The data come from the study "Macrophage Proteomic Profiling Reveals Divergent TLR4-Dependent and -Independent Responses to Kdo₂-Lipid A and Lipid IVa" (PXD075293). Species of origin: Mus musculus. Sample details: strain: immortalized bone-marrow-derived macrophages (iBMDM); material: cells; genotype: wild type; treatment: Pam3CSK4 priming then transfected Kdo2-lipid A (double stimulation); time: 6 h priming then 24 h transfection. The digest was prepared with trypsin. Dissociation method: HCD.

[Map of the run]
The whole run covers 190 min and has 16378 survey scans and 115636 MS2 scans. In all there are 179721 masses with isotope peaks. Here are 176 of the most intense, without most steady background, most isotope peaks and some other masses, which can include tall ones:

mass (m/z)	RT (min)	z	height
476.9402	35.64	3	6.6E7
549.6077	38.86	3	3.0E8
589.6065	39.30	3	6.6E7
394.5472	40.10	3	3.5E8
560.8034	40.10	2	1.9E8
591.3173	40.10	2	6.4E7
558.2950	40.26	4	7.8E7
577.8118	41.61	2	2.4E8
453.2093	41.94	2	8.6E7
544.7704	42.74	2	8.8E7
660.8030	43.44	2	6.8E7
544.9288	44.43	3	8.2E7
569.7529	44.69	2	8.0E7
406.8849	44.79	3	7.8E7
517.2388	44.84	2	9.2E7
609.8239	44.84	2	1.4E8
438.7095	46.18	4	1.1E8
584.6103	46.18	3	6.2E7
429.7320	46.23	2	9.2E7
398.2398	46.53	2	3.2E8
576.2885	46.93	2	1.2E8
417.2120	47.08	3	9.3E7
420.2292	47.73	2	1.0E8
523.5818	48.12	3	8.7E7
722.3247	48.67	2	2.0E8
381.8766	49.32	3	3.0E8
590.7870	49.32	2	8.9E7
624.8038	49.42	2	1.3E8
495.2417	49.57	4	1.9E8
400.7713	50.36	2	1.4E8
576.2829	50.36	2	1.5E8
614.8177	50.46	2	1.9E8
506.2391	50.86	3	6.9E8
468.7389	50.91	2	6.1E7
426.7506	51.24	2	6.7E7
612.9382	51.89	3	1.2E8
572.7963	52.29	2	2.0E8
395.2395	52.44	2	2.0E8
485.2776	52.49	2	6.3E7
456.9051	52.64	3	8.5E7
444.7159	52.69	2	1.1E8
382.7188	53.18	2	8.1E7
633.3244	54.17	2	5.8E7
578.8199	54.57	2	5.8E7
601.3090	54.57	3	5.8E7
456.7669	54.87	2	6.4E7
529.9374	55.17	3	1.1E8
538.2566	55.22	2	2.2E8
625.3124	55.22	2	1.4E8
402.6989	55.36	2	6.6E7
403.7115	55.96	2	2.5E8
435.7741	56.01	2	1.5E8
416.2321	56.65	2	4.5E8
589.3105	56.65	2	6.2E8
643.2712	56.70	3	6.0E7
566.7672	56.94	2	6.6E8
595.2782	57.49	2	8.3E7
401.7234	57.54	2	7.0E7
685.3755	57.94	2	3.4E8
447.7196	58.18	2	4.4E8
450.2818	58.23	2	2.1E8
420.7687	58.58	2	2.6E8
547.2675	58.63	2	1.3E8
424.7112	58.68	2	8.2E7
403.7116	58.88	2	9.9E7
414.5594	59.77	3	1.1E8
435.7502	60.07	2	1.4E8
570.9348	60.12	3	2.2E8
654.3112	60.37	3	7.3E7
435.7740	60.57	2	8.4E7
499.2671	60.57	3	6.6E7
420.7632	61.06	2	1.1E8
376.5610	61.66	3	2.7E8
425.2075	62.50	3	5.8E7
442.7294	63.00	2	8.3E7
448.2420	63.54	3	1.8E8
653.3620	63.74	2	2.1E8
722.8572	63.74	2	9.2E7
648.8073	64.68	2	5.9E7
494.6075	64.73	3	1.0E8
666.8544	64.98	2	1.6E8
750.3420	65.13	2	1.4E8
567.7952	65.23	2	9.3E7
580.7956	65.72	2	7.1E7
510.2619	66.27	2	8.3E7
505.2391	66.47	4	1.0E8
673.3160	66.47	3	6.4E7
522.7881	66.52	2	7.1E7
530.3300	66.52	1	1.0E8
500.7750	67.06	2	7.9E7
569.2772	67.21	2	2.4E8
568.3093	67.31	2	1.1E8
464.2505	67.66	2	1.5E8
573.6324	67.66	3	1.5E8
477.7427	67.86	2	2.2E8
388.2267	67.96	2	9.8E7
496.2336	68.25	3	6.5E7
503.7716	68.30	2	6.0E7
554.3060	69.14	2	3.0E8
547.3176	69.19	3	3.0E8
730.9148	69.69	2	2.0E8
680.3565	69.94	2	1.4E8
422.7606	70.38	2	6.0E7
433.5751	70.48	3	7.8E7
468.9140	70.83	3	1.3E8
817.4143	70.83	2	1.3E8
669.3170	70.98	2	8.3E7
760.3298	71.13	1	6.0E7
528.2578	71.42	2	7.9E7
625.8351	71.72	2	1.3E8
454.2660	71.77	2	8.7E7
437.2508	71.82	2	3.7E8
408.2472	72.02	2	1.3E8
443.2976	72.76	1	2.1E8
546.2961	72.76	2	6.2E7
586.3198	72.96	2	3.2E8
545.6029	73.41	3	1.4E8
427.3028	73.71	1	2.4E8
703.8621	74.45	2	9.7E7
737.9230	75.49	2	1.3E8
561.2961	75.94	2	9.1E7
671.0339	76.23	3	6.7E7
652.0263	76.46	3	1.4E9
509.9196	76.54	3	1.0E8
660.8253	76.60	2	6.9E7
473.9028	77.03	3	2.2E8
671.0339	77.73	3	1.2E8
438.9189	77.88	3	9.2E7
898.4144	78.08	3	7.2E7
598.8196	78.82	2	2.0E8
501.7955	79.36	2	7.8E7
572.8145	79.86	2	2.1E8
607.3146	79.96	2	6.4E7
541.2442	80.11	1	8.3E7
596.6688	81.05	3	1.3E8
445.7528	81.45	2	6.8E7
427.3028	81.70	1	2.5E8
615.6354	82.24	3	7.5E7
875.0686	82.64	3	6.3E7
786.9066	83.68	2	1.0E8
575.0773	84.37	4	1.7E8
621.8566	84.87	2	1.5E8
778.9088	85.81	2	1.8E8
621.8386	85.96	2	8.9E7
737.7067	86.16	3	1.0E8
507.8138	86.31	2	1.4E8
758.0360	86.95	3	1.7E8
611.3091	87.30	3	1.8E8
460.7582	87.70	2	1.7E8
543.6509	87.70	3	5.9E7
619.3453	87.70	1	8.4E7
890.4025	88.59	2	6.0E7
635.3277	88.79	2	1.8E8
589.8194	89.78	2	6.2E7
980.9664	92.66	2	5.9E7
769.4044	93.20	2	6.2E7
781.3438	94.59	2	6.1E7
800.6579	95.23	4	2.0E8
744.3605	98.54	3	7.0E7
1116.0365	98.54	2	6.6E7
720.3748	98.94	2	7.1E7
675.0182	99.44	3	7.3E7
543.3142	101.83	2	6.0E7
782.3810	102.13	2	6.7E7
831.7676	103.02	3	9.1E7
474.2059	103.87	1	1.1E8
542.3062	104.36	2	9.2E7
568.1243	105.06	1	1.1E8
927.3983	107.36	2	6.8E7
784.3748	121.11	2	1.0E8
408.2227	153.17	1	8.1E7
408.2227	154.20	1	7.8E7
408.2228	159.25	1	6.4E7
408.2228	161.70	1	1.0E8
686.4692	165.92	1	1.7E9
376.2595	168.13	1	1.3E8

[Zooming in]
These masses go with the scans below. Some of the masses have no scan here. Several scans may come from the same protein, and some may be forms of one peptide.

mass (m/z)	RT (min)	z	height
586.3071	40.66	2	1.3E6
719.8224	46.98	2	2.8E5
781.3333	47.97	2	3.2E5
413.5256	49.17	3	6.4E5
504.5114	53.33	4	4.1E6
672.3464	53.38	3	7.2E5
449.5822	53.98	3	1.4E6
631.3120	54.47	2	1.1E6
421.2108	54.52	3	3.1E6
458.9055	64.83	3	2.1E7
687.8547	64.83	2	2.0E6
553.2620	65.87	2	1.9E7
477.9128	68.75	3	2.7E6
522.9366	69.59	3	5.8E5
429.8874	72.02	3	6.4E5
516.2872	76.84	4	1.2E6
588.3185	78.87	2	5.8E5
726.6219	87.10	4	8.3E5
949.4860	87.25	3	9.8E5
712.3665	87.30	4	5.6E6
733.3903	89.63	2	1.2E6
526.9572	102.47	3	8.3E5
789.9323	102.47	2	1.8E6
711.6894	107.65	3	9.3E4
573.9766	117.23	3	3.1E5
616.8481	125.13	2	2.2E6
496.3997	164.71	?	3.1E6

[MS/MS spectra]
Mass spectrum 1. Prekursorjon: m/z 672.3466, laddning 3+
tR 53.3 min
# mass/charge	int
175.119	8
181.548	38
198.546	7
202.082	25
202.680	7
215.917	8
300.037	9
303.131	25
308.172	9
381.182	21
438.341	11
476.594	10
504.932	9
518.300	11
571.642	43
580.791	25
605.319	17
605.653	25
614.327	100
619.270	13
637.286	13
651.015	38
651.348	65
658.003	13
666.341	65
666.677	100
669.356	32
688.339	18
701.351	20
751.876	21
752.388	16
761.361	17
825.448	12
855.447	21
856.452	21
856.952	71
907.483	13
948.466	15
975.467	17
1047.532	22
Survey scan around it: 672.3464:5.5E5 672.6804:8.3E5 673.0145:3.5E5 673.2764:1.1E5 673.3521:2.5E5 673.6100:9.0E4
Annotation: y1 +R = 175.119, y5 = 614.327, y6 +M(ox) = 761.361, y6++ = 381.182, y8 +DV = 975.467, y10++ +GK = 580.791, y13++ +KVD = 751.876, y15++ +PI = 856.952, y16++ +T = 907.483, y16+++ = 605.319, b2 +SN = 202.082, b3 +T = 303.131, b8 = 855.447, b13++ = 701.351, p-CH4SO+++ = 651.015, p-H2O+++ = 666.341, p-NH3+++ = 666.677, y16+++ isotope = 605.653, p-CH4SO+++ isotope = 651.348, b8 isotope = 856.452
Rank 1: SNTPIKVDGKDVM(ox)PEVNR
Confidence: highly likely, 90%
From: Glucose-6-phosphate isomerase (Gpi, P06745)

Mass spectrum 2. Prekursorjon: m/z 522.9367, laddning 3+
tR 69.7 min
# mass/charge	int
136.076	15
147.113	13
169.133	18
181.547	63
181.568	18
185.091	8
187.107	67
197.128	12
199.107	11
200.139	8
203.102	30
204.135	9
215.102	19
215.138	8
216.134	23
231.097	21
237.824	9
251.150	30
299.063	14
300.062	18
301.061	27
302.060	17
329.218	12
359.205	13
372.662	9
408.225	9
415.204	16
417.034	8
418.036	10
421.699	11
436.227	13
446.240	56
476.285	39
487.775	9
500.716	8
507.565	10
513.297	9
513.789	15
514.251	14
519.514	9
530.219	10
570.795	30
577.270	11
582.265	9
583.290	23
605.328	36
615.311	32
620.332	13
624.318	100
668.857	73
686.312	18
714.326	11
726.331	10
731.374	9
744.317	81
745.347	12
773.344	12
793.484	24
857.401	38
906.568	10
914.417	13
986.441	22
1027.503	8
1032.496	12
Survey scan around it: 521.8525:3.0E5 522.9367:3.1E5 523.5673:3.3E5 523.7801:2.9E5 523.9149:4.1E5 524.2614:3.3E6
Annotation: y4 = 577.270, y5 +H = 714.326, y7 +EA = 914.417, y8 +I = 1027.503, y8++ = 514.251, y9++ +L = 570.795, y10++ +V = 620.332, y11++ +P = 668.857, y11+++ = 446.240, b2 +TE = 231.097, a2 = 203.102
Rank 1: TEPVLIEAHIC(cam)ER
Confidence: almost certain, 99%
From: Tubulin-specific chaperone D (Tbcd, Q8BYA0)

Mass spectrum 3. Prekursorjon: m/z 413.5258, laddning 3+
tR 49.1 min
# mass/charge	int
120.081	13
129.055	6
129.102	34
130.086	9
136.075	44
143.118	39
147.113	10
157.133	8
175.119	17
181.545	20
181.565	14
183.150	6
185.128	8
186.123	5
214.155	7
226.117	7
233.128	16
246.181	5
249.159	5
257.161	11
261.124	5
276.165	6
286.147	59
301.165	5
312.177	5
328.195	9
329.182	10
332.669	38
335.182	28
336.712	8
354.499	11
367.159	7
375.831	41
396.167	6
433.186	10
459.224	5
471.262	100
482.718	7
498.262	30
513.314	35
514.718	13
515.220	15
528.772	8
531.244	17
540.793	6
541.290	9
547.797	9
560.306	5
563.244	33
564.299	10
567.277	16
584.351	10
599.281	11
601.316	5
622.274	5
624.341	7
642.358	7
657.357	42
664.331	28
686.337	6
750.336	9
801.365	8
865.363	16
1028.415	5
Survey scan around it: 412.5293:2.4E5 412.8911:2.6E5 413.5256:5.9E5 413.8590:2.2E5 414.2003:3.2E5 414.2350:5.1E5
Annotation: y1 +R = 175.119, y2 +H = 312.177, y4 +YM(ox) = 622.274, y5 +Q = 750.336, y6 +D = 865.363, y6++ = 433.186, y7++ +Y = 514.718, y8++ +P = 563.244, y8+++ = 375.831, y5-CH4SO = 686.337, y5-NH3++ = 367.159, y6-CH4SO = 801.365, y7-CH4SO++ = 482.718, y8-CH4SO++ = 531.244, b5-H2O = 599.281, a2 = 183.150, Imm-Y = 136.075, y7++ isotope = 515.220
Rank 1: LPYDQYM(ox)HR
Confidence: almost certain, 99%
From: Glucose-6-phosphate isomerase (Gpi, P06745)

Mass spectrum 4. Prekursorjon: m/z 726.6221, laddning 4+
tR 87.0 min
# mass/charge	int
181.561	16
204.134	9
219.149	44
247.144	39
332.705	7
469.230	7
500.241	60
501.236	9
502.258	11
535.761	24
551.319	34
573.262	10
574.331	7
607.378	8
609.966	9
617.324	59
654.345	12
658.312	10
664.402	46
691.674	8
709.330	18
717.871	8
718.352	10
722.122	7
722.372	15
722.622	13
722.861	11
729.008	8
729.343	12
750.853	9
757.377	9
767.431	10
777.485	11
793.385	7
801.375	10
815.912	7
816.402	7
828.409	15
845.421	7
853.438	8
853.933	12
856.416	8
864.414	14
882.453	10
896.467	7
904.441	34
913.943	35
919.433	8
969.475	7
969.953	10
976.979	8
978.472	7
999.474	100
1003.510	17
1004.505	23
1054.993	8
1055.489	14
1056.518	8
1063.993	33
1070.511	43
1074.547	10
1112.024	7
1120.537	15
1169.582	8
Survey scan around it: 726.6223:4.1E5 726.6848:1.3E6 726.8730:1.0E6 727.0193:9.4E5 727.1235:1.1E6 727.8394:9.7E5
Annotation: none made
Rank 1: no reliable match

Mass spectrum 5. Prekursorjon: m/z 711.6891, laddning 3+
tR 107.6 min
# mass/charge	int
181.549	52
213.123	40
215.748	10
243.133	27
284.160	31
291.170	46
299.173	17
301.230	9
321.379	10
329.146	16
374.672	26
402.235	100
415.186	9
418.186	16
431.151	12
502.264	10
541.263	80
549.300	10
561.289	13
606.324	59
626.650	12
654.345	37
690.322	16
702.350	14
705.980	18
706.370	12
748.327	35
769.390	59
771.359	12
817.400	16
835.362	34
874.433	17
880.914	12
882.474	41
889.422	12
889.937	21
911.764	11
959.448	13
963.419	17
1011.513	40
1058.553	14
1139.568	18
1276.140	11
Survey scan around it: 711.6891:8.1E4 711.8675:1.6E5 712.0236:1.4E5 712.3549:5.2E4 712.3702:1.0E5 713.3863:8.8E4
Annotation: y6 = 748.327, y6++ = 374.672, y7 +S = 835.362, y7++ = 418.186, y8 +Q = 963.419, y15++ = 889.422, b2 +EL = 243.133, y7-CH4SO = 771.359, y15-NH3++ = 880.914
Rank 1: ELIPQYLAELQSPEEM(ox)AR
Confidence: highly likely, 90%
From: Tubulin-specific chaperone D (Tbcd, Q8BYA0)

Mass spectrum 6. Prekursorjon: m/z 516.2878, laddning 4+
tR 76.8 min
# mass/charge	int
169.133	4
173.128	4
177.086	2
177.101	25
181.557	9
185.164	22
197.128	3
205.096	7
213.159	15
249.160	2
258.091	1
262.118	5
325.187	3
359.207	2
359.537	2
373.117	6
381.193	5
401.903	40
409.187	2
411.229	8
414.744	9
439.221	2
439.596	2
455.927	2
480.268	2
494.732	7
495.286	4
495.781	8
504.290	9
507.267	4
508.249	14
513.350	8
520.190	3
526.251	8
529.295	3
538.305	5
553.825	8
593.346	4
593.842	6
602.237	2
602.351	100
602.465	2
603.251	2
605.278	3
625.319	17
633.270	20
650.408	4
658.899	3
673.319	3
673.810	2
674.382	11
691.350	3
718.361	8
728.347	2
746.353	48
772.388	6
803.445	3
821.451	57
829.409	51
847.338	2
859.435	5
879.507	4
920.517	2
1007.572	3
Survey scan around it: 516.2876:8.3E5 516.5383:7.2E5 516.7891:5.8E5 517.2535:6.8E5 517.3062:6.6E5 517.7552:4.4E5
Annotation: y4 = 513.350, y5 +H = 650.408, y7 +TQ = 879.507, y8 +Q = 1007.572, y8++ = 504.290, y9++ +V = 553.825, y10++ +P = 602.351, y10+++ = 401.903, y11++ +I = 658.899, y11+++ = 439.596, b5 = 633.270, b6 +L = 746.353, b7 +I = 859.435, y8-H2O++ = 495.286, y8-NH3++ = 495.781, y10-H2O++ = 593.346, y10-NH3++ = 593.842, b6-H2O = 728.347, a5 = 605.278, a6 = 718.361, internal-PV-CO = 169.133, internal-PV = 197.128, internal-PC(cam) = 258.091, internal-PVQ = 325.187, internal-PC(cam)D = 373.117, internal-PVQTQH = 691.350
Rank 1: IPC(cam)DFLIPVQTQHPIRK
Confidence: almost certain, 99%
From: Glucose-6-phosphate isomerase (Gpi, P06745)

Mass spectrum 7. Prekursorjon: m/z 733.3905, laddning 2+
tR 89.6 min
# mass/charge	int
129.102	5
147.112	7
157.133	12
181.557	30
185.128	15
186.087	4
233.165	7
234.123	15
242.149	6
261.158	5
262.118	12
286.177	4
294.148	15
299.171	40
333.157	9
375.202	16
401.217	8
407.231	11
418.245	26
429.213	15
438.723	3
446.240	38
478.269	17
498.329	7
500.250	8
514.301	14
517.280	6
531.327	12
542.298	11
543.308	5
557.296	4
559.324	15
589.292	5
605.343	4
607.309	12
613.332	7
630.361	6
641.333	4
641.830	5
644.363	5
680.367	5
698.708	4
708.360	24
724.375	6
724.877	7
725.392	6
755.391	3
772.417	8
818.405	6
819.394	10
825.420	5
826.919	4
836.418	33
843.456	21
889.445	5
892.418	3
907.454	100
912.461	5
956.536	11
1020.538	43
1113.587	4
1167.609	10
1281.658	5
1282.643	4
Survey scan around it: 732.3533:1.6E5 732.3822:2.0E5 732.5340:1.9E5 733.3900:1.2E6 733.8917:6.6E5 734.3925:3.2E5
Annotation: y1 +K = 147.112, y2 +M(ox) = 294.148, y3 +L = 407.231, y4 +A = 478.269, y5 +E = 607.309, y6 +T = 708.360, y7 +Q = 836.418, y8 +A = 907.454, y9 +L = 1020.538, y10 +F = 1167.609, y11 +N = 1281.658, y11++ = 641.333, b2 +LA = 185.128, b3 +N = 299.171, b4 +F = 446.240, b5 +L = 559.324, b6 +A = 630.361, y1-H2O = 129.102, y6-CH4SO = 644.363, y7-CH4SO = 772.417, y7-H2O = 818.405, y7-NH3 = 819.394, y8-CH4SO = 843.456, y8-H2O = 889.445, y9-CH4SO = 956.536, b4-NH3 = 429.213, b5-NH3 = 542.298, b6-NH3 = 613.332, a2 = 157.133, a4 = 418.245, a5 = 531.327, p-NH3++ = 724.877, internal-AN = 186.087, internal-FL-CO = 233.165, internal-NF-CO = 234.123, internal-FL = 261.158, internal-NF = 262.118, internal-ANF = 333.157, internal-NFL = 375.202, y11++ isotope = 641.830
Rank 1: LANFLAQTEALM(ox)K
Confidence: almost certain, 99%
From: Glucose-6-phosphate isomerase (Gpi, P06745)

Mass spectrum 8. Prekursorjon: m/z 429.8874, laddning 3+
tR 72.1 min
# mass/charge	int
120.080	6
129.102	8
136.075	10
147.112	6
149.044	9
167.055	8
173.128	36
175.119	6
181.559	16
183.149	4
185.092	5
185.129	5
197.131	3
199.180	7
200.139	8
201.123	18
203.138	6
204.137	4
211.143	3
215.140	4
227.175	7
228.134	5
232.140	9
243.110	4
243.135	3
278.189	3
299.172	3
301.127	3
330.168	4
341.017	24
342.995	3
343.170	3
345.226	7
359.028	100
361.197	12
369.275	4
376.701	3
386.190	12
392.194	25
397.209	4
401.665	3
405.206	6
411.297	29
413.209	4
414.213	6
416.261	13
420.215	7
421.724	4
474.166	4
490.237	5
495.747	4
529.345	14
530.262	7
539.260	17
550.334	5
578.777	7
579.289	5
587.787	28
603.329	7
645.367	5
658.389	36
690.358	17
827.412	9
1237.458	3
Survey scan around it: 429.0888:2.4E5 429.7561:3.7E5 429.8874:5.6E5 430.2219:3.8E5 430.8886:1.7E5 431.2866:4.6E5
Annotation: y1 +R = 175.119, y2 +W = 361.197, y3 +E = 490.237, y4 +L = 603.329, y5 +S = 690.358, y6 +H = 827.412, y6++ = 414.213, y7++ +Y = 495.747, y8++ +S = 539.260, y9++ +P = 587.787, y9+++ = 392.194, b2 +LP = 211.143, b6++ = 343.170, y6-H2O++ = 405.206, y8-H2O++ = 530.262, y9-H2O++ = 578.777, a2 = 183.149, internal-SLE = 330.168, Imm-Y = 136.075
Rank 1: LPSYHSLEWR
Confidence: almost certain, 99%
From: COMM domain-containing protein 2 (Commd2, Q8BXC6)

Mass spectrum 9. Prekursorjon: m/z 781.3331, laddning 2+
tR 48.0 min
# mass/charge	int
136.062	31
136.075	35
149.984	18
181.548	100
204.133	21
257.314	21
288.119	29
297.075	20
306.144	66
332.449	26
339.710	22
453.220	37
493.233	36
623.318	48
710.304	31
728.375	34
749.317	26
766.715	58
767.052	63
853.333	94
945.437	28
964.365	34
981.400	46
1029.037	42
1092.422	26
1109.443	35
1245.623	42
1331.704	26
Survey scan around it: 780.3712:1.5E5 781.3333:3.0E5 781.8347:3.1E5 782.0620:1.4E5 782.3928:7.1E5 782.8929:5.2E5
Annotation: y2 +GK = 204.133, y8 = 853.333, y9 +Q = 981.400, y10 +Q = 1109.443, y12++ +YF = 710.304, b3 +AAY = 306.144, b4 +F = 453.220, y9-NH3 = 964.365, y10-NH3 = 1092.422, b7-NH3 = 749.317, Imm-Y = 136.075
Rank 1: AAYFQQGDM(ox)ESNGK
Confidence: highly likely, 90%
From: Glucose-6-phosphate isomerase (Gpi, P06745)

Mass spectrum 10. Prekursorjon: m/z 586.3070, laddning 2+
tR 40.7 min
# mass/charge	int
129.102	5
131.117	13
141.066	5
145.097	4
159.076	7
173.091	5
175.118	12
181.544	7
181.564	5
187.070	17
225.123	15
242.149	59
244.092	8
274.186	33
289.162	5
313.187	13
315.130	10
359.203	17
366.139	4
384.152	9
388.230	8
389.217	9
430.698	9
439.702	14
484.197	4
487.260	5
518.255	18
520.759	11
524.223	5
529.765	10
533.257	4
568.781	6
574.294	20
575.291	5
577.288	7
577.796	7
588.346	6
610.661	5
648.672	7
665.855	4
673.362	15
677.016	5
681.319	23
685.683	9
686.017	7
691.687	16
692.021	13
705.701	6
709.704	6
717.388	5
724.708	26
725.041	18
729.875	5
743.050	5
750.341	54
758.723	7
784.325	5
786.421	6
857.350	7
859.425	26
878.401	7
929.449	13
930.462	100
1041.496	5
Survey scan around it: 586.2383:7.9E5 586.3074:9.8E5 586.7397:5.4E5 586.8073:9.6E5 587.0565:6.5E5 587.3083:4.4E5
Annotation: y1 +R = 175.118, y3 +PS = 359.203, y4 +Q = 487.260, y5 +S = 574.294, y6 +V = 673.362, y8 +GE = 859.425, y9 +A = 930.462, y10++ +Q = 529.765, b2 +IQ = 242.149, b3 +A = 313.187, y10-NH3 = 1041.496, y10-H2O++ = 520.759, b2-NH3 = 225.123, p-NH3++ = 577.796
Rank 1: IQAGEVSQPSR
Confidence: almost certain, 99%
From: Partner of Y14 and mago (Pym1, Q8CHP5)

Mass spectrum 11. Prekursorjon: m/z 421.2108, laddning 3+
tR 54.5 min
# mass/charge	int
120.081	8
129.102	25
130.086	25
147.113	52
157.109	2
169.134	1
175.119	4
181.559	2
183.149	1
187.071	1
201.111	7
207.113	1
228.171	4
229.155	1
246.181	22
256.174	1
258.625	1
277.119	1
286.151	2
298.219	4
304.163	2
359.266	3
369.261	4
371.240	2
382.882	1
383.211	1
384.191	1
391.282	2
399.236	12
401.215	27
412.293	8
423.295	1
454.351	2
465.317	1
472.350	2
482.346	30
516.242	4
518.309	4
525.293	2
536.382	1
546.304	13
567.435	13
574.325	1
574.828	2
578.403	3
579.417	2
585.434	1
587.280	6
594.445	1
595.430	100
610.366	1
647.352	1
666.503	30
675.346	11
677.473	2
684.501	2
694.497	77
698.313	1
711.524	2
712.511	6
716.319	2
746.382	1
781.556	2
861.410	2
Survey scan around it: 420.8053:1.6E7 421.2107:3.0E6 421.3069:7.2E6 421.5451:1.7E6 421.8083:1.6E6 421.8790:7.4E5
Annotation: y1 +R = 175.119, y2 +E = 304.163, y3 +P = 401.215, y3++ = 201.111, y4 +D = 516.242, y4++ = 258.625, y5 +A = 587.280, y6 +E = 716.319, b2 +RE = 286.151, b3 +L = 399.236, b4 +F = 546.304, b5 +E = 675.346, b6 +A = 746.382, b7 +D = 861.410, y1-H2O = 157.109, y3-NH3 = 384.191, y6-H2O = 698.313, a3 = 371.240, a4 = 518.309, a5 = 647.352, Imm-F = 120.081
Rank 1: RELFEADPER
Confidence: almost certain, 99%
From: Glucose-6-phosphate isomerase (Gpi, P06745)

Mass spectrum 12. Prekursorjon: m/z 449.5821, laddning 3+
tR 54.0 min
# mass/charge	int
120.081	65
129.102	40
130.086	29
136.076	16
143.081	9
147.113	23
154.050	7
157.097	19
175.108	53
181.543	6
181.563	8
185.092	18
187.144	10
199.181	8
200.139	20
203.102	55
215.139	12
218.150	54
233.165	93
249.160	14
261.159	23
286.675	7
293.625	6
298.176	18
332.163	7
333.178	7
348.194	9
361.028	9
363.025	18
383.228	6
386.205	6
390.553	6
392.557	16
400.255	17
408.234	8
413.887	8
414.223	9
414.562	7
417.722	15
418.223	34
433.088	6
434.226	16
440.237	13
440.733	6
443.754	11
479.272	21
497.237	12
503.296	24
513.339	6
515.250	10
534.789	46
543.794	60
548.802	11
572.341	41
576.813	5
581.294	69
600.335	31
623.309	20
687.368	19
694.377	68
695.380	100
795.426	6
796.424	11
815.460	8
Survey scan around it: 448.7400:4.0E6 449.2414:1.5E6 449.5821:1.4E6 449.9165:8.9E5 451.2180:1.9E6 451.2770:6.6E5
Annotation: y1 +K = 147.113, y2 +A = 218.150, y6 = 572.341, y6++ = 286.675, y7 +D = 687.368, y8 +K = 815.460, y8++ = 408.234, y9++ +A = 443.754, y10++ +A = 479.272, y11++ +E = 543.794, y12++ +L = 600.335, b2 +FL = 261.159, y1-H2O = 129.102, y1-NH3 = 130.086, y2-H2O = 200.139, y11-H2O++ = 534.789, a2 = 233.165, internal-AAKD = 386.205, Imm-F = 120.081
Rank 1: FLEAAKDPSAVAK
Confidence: almost certain, 99%
From: Glucose-6-phosphate isomerase (Gpi, P06745)

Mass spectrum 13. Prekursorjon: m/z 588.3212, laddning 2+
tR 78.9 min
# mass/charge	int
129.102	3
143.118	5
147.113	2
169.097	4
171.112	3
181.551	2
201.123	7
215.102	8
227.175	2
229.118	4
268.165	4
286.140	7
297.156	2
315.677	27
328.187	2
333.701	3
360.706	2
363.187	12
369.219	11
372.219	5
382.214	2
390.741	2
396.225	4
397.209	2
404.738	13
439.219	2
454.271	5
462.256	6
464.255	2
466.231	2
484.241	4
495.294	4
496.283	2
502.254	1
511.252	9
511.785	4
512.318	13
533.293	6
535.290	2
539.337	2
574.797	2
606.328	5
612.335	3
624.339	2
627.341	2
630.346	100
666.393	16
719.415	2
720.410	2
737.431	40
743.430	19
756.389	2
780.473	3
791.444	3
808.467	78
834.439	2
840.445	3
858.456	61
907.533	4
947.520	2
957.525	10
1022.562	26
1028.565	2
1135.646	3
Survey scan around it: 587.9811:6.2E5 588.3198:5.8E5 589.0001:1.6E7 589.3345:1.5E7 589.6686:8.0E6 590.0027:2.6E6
Annotation: y1 +K = 147.113, y4 +GM(ox)I = 464.255, y5 +A = 535.290, y6 +A = 606.328, y7 +I = 719.415, y8 +D = 834.439, y9 +L = 947.520, b2 +EV = 229.118, y1-H2O = 129.102, b4-H2O = 439.219, a2 = 201.123
Rank 1: EVLDIAAGM(ox)IK
Confidence: highly likely, 90%
From: Methionine aminopeptidase 1 (Metap1, Q8BP48)
Likely also present: KGVNLPGAAVDLPAVSEK [z=3] - y3 = 363.187, y4 = 462.256, b5 = 512.318, y5 = 533.293, y6 = 630.346, b7 = 666.393, b8 = 737.431, y7 = 743.430, b9 = 808.467, y8 = 858.456, b10 = 907.533, y9 = 957.525, b11 = 1022.562, y10 = 1028.565, b12 = 1135.646

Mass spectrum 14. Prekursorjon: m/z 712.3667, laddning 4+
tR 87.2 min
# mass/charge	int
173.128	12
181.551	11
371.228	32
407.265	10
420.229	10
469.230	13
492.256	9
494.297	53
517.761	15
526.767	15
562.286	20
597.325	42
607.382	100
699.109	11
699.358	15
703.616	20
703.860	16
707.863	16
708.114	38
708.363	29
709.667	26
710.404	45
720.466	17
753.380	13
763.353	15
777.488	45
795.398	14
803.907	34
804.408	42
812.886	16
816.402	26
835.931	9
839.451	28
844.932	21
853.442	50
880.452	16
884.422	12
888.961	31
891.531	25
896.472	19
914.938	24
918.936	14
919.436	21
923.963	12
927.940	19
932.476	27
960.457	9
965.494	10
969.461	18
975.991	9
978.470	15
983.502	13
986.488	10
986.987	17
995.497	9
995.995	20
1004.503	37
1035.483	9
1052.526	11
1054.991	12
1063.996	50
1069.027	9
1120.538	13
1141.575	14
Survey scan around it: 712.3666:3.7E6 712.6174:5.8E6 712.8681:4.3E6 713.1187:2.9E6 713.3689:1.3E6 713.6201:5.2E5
Annotation: y3 +FIK = 407.265, y4 +S = 494.297, y5 +I = 607.382, y6 +L = 720.466, y7 +G = 777.488, y8 +N = 891.531, y14++ = 753.380, y15++ +T = 803.907, y16++ +V = 853.442, y17++ +A = 888.961, y18++ +S = 932.476, y19++ +S = 975.991, y20++ +G = 1004.503, y21++ +E = 1069.027, b3 +KIE = 371.228, b5 +PE = 597.325, b6 +L = 710.404, b7 +E = 839.451, b7++ = 420.229, b8 +G = 896.472, b9 +S = 983.502, b9++ = 492.256, b11 +SA = 1141.575, b17++ = 884.422, b18++ +S = 927.940, b19++ +T = 978.470, b20++ +N = 1035.483, b21++ +G = 1063.996, b21+++ = 709.667, b22++ +L = 1120.538, y15-NH3++ = 795.398, y16-NH3++ = 844.932, y17-NH3++ = 880.452, y18-NH3++ = 923.963, y20-H2O++ = 995.497, y20-NH3++ = 995.995, b9-H2O = 965.494, b10-H2O = 1052.526, b10-H2O++ = 526.767, b11-H2O++ = 562.286, b18-H2O++ = 918.936, b19-H2O++ = 969.461, b21-H2O++ = 1054.991, p-H2O++++ = 707.863, p-NH3++++ = 708.114, internal-IEPE = 469.230, p-NH3++++ isotope = 708.363, y15++ isotope = 804.408, b18-H2O++ isotope = 919.436
Rank 1: KIEPELEGSSAVTSHDSSTNGLISFIK
Confidence: almost certain, 99%
From: Glucose-6-phosphate isomerase (Gpi, P06745)

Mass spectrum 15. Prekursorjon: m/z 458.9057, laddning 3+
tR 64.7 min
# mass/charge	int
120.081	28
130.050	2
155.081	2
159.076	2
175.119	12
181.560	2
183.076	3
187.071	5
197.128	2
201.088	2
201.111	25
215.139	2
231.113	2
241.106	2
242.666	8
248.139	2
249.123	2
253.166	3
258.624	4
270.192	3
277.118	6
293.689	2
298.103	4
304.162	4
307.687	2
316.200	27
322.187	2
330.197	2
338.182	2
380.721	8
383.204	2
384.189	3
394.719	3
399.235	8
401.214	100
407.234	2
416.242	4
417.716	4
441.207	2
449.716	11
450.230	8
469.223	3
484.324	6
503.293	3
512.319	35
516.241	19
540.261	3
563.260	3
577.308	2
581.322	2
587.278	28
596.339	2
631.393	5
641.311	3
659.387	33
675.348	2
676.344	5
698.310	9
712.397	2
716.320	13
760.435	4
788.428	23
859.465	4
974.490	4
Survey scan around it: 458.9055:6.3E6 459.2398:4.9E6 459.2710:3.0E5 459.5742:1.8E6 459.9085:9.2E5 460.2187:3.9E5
Against scan 11, this peptide measures about 113.08 Da heavier. The peaks in common include that scan's y1, y2, y3, y3++, y4, y4++, y5 and y6. Shifted by that mass: that scan's b2 to 399.235 (b3 here), b3 to 512.319 (b4 here), b4 to 659.387 (b5 here), b5 to 788.428 (b6 here), b6 to 859.465 (b7 here).
Annotation: y1 +R = 175.119, y2 +E = 304.162, y3 +P = 401.214, y3++ = 201.111, y4 +D = 516.241, y4++ = 258.624, y5 +A = 587.278, y6 +E = 716.320, b2 +LR = 270.192, b3 +E = 399.235, b4 +L = 512.319, b5 +F = 659.387, b5++ = 330.197, b6 +E = 788.428, b6++ = 394.719, b7 +A = 859.465, b8 +D = 974.490, y3-H2O = 383.204, y3-NH3 = 384.189, y6-H2O = 698.310, b2-NH3 = 253.166, a4 = 484.324, a5 = 631.393, a6 = 760.435, internal-AD-CO = 159.076, internal-EA-H2O = 183.076, internal-AD = 187.071, internal-EA = 201.088, internal-FE-CO = 249.123, internal-FE = 277.118, Imm-F = 120.081
Rank 1: LRELFEADPER
Confidence: almost certain, 99%
From: Glucose-6-phosphate isomerase (Gpi, P06745)

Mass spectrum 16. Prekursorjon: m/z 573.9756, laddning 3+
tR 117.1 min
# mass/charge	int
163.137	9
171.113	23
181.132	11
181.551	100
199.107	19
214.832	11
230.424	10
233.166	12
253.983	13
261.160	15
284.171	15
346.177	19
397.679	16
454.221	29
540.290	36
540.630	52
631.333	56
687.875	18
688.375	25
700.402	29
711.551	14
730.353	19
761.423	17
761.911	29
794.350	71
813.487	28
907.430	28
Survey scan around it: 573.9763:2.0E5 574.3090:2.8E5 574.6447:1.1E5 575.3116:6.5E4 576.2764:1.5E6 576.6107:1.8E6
Annotation: y2 +HK = 284.171, y6 = 794.350, y6++ = 397.679, y7 +I = 907.430, y7++ = 454.221, y11++ = 631.333, y12++ +I = 687.875, y14+++ +PF = 540.290, b2 +TP = 199.107, b3 +F = 346.177, b7 = 700.402, b8 +L = 813.487, y6-CH4SO = 730.353, a2 = 171.113, internal-FI-CO = 233.166, internal-FI = 261.160, y12++ isotope = 688.375
Rank 1: TPFILGALIAM(ox)YEHK
Confidence: almost certain, 99%
From: Glucose-6-phosphate isomerase (Gpi, P06745)

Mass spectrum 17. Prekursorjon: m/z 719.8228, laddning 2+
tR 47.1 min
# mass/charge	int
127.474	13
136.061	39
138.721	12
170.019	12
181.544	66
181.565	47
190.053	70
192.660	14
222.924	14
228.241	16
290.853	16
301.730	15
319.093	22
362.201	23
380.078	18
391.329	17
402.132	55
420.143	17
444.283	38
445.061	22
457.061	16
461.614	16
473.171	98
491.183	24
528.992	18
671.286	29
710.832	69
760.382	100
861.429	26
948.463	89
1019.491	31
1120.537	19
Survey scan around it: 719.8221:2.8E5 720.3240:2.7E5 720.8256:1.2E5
Annotation: y4 = 362.201, y8 = 760.382, y9 +T = 861.429, y10 +S = 948.463, y11 +A = 1019.491, y12 +T = 1120.537, b1 +(ac)-M(ox) = 190.053, b2 +E = 319.093, b3 +T = 420.143, b4 +A = 491.183, b3-H2O = 402.132, b4-H2O = 473.171
Rank 1: (ac)-M(ox)ETASTPEATGTGK
Confidence: almost certain, 99%
From: Partner of Y14 and mago (Pym1, Q8CHP5)

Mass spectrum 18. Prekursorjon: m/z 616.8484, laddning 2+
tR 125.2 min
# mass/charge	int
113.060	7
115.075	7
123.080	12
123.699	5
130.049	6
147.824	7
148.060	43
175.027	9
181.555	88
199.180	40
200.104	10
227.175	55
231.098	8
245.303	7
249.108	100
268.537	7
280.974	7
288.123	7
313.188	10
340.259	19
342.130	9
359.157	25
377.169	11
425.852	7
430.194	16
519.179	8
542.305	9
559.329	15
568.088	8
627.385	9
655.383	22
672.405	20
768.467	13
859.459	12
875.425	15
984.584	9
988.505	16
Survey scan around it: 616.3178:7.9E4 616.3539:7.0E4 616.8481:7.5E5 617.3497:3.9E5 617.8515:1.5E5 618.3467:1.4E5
Annotation: y1 +E = 148.060, y2 +T = 249.108, y3 +Q = 377.169, b2 +IL = 227.175, b3 +L = 340.259, b6 +ANF = 672.405, b9 +LAQ = 984.584, y1-H2O = 130.049, y2-H2O = 231.098, y3-H2O = 359.157, y4-H2O = 430.194, y8-H2O = 875.425, y9-H2O = 988.505, b6-NH3 = 655.383, b7-NH3 = 768.467, a2 = 199.180, internal-AQ = 200.104, internal-LAQ = 313.188
Rank 1: ILLANFLAQTE
Confidence: almost certain, 99%
From: Glucose-6-phosphate isomerase (Gpi, P06745)

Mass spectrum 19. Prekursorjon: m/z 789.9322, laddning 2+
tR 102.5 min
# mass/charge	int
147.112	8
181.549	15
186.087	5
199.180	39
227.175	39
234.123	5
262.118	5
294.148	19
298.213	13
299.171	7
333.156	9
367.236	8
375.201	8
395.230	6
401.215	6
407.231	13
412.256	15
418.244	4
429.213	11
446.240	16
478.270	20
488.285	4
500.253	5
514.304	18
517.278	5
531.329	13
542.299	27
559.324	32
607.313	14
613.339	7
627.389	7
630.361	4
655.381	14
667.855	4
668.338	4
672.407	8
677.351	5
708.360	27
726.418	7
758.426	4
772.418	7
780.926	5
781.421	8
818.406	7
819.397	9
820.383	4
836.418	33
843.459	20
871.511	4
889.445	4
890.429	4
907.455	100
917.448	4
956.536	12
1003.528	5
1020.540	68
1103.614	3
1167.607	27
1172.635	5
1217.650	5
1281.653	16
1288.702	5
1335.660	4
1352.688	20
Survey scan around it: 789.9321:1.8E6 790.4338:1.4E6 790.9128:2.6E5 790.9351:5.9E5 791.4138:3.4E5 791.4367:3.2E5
Compared with scan 7, the neutral mass is about 113.08 Da heavier. Recurring here: scan 7's y4, y5, y6, y7, y8, y9, y10 and y11. Shifted by that mass: scan 7's b2 to 298.213 (b3 here), b3 to 412.256 (b4 here), b4 to 559.324 (b5 here), b5 to 672.407 (b6 here).
Annotation: y1 +K = 147.112, y2 +M(ox) = 294.148, y3 +L = 407.231, y4 +A = 478.270, y5 +E = 607.313, y6 +T = 708.360, y7 +Q = 836.418, y8 +A = 907.455, y9 +L = 1020.540, y10 +F = 1167.607, y11 +N = 1281.653, y12 +A = 1352.688, b2 +LL = 227.175, b3 +A = 298.213, b4 +N = 412.256, b5 +F = 559.324, b6 +L = 672.407, b8 +AQ = 871.511, b11 +TEA = 1172.635, y7-CH4SO = 772.418, y7-H2O = 818.406, y7-NH3 = 819.397, y8-CH4SO = 843.459, y8-H2O = 889.445, y8-NH3 = 890.429, y9-CH4SO = 956.536, y10-CH4SO = 1103.614, y11-CH4SO = 1217.650, y12-NH3 = 1335.660, y12-NH3++ = 668.338, b4-NH3 = 395.230, b5-NH3 = 542.299, b6-NH3 = 655.381, b7-NH3 = 726.418, a2 = 199.180, a5 = 531.329, p-H2O++ = 780.926, p-NH3++ = 781.421, internal-AN = 186.087, internal-NF-CO = 234.123, internal-NF = 262.118, internal-LAN = 299.171, internal-ANF = 333.156, internal-NFL = 375.201, internal-LANF = 446.240
Rank 1: LLANFLAQTEALM(ox)K
Confidence: almost certain, 99%
From: Glucose-6-phosphate isomerase (Gpi, P06745)

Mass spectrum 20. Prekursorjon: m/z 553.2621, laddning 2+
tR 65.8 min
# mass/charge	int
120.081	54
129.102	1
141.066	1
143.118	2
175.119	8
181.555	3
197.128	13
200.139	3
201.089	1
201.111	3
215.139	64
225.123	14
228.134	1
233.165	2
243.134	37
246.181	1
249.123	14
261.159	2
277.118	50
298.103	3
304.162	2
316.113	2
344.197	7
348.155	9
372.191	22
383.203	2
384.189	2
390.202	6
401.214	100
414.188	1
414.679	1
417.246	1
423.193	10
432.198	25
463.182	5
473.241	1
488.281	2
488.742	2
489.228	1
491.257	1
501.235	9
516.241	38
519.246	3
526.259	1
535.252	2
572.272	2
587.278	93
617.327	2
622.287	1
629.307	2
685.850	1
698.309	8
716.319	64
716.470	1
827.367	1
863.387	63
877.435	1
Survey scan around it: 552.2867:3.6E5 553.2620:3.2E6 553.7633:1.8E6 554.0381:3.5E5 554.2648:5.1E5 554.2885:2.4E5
Against scan 11, this peptide measures about 156.10 Da lighter. Recurring here: that scan's y1, y2, y3, y4, y5 and y6. Moved by the same mass: scan 11's b3 to 243.134 (b2 here), b4 to 390.202 (b3 here), b5 to 519.246 (b4 here).
Annotation: y1 +R = 175.119, y2 +E = 304.162, y3 +P = 401.214, y4 +D = 516.241, y5 +A = 587.278, y6 +E = 716.319, y7 +F = 863.387, y7++ = 432.198, y8++ +L = 488.742, b2 +EL = 243.134, b3 +F = 390.202, b4 +E = 519.246, y3-H2O = 383.203, y3-NH3 = 384.189, y6-H2O = 698.309, y7-H2O++ = 423.193, b2-H2O = 225.123, b3-H2O = 372.191, b4-H2O = 501.235, b5-H2O = 572.272, a2 = 215.139, internal-EA = 201.089, internal-LF-CO = 233.165, internal-FE-CO = 249.123, internal-LF = 261.159, internal-FE = 277.118, internal-EAD-H2O = 298.103, internal-EAD = 316.113, internal-FEA = 348.155, internal-FEAD = 463.182, Imm-F = 120.081
Rank 1: ELFEADPER
Confidence: almost certain, 99%
From: Glucose-6-phosphate isomerase (Gpi, P06745)

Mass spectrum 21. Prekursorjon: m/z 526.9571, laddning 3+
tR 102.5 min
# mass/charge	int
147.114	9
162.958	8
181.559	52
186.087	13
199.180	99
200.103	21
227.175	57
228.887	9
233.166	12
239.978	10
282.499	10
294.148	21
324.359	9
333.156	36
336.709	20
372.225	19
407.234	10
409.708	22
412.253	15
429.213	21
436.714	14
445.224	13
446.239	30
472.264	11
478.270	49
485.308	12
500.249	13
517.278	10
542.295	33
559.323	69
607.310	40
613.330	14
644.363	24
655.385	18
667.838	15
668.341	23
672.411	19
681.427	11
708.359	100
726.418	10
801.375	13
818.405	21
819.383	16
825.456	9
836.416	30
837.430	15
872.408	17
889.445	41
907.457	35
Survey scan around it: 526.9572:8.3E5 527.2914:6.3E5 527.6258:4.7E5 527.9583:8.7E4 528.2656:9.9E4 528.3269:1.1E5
The same neutral mass as scan 19, in a different charge state and at about the same time. The peaks in common include that scan's y1, y2, y3, y4, y5, y6, y7 and y8.
Annotation: y1 +K = 147.114, y2 +M(ox) = 294.148, y3 +L = 407.234, y4 +A = 478.270, y5 +E = 607.310, y6 +T = 708.359, y7 +Q = 836.416, y8 +A = 907.457, b2 +LL = 227.175, b4 +AN = 412.253, b5 +F = 559.323, b6 +L = 672.411, y6-CH4SO = 644.363, y7-H2O = 818.405, y7-NH3 = 819.383, y7-H2O++ = 409.708, y8-H2O = 889.445, y8-H2O++ = 445.224, y12-H2O++ = 667.838, y12-NH3++ = 668.341, b5-NH3 = 542.295, b6-NH3 = 655.385, b7-NH3 = 726.418, a2 = 199.180, internal-AN = 186.087, internal-AQ = 200.103, internal-ANF = 333.156, internal-LANF = 446.239
Rank 1: LLANFLAQTEALM(ox)K
Confidence: almost certain, 99%
From: Glucose-6-phosphate isomerase (Gpi, P06745)

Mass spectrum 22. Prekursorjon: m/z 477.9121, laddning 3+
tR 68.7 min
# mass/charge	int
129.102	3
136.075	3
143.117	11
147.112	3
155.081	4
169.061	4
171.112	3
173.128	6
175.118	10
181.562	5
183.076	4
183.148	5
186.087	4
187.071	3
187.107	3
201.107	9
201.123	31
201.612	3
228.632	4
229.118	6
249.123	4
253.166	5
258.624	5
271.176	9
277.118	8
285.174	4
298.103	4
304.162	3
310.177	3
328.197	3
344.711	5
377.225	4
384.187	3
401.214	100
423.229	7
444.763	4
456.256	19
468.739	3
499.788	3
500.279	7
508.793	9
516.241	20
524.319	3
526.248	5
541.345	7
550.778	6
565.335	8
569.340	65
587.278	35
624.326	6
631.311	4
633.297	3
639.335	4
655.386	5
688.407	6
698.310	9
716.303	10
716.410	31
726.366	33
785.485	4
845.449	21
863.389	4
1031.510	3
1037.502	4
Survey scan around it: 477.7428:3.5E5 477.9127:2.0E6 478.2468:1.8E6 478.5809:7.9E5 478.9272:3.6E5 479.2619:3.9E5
Relative to scan 15, this peptide measures about 57.02 Da heavier. The peaks in common include scan 15's y1, y2, y3, y4, y4++ and y5. Shifted by that mass, divided by the ion's charge: that scan's b3 to 456.256, b4 to 569.340, b5 to 716.410, b6 to 845.449, b6++ to 423.229.
Annotation: y1 +R = 175.118, y2 +E = 304.162, y3 +P = 401.214, y4 +D = 516.241, y4++ = 258.624, y5 +A = 587.278, y7 +FE = 863.389, y10++ +REL = 631.311, b1 +(cam)-L = 171.112, b3 +RE = 456.256, b3++ = 228.632, b4 +L = 569.340, b4++ = 285.174, b5 +F = 716.410, b6 +E = 845.449, b6++ = 423.229, b8 +AD = 1031.510, y3-NH3 = 384.187, y6-H2O = 698.310, a1 = 143.117, a4 = 541.345, internal-AD = 187.071, internal-FE-CO = 249.123, internal-FE = 277.118
Rank 1: (cam)-LRELFEADPER
Confidence: more likely than not, 80%
Competing matches: LRE(cam)LFEADPER [less likely, 5%]
Too few site-determining ions to place the modification firmly.
From: Glucose-6-phosphate isomerase (Gpi, P06745)

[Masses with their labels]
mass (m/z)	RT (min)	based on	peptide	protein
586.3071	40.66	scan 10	IQAGEVSQPSR	Pym1
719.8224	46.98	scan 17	(ac)-M(ox)ETASTPEATGTGK	Pym1
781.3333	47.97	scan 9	AAYFQQGDM(ox)ESNGK	Gpi
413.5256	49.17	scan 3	LPYDQYM(ox)HR	Gpi
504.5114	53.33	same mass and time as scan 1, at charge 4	SNTPIKVDGKDVM(ox)PEVNR	Gpi
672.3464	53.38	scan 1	SNTPIKVDGKDVM(ox)PEVNR	Gpi
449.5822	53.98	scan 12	FLEAAKDPSAVAK	Gpi
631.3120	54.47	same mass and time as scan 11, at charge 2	RELFEADPER	Gpi
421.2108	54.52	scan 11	RELFEADPER	Gpi
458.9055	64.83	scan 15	LRELFEADPER	Gpi
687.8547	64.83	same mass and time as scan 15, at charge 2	LRELFEADPER	Gpi
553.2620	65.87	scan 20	ELFEADPER	Gpi
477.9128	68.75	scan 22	(cam)-LRELFEADPER (site uncertain)	Gpi
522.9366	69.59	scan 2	TEPVLIEAHIC(cam)ER	Tbcd
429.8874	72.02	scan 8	LPSYHSLEWR	Commd2
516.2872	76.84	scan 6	IPC(cam)DFLIPVQTQHPIRK	Gpi
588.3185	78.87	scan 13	EVLDIAAGM(ox)IK	Metap1
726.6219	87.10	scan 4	unlabelled	-
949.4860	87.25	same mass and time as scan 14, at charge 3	KIEPELEGSSAVTSHDSSTNGLISFIK	Gpi
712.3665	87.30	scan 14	KIEPELEGSSAVTSHDSSTNGLISFIK	Gpi
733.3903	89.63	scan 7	LANFLAQTEALM(ox)K	Gpi
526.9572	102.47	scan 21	LLANFLAQTEALM(ox)K	Gpi
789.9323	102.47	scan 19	LLANFLAQTEALM(ox)K	Gpi
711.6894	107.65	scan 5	ELIPQYLAELQSPEEM(ox)AR	Tbcd
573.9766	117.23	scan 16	TPFILGALIAM(ox)YEHK	Gpi
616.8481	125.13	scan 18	ILLANFLAQTE	Gpi
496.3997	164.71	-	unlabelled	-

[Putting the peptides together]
- Scans 1, 3, 6, 7, 9, 11, 12, 14, 15, 16, 18, 19, 20, 21 and 22: 13 peptides of Glucose-6-phosphate isomerase (Gpi, P06745). These scans cover residues 26-36, 107-124, 229-241, 339-347, 349-362, 402-418, 424-438, 483-497 and 524-550 of its 558 residues.
- Scans 2 and 5: 2 peptides of Tubulin-specific chaperone D (Tbcd, Q8BYA0). These scans cover residues 757-774 and 892-904 of its 1196 residues.
- Scans 10 and 17: 2 peptides of Partner of Y14 and mago (Pym1, Q8CHP5). These scans cover residues 1-14 and 170-180 of its 203 residues.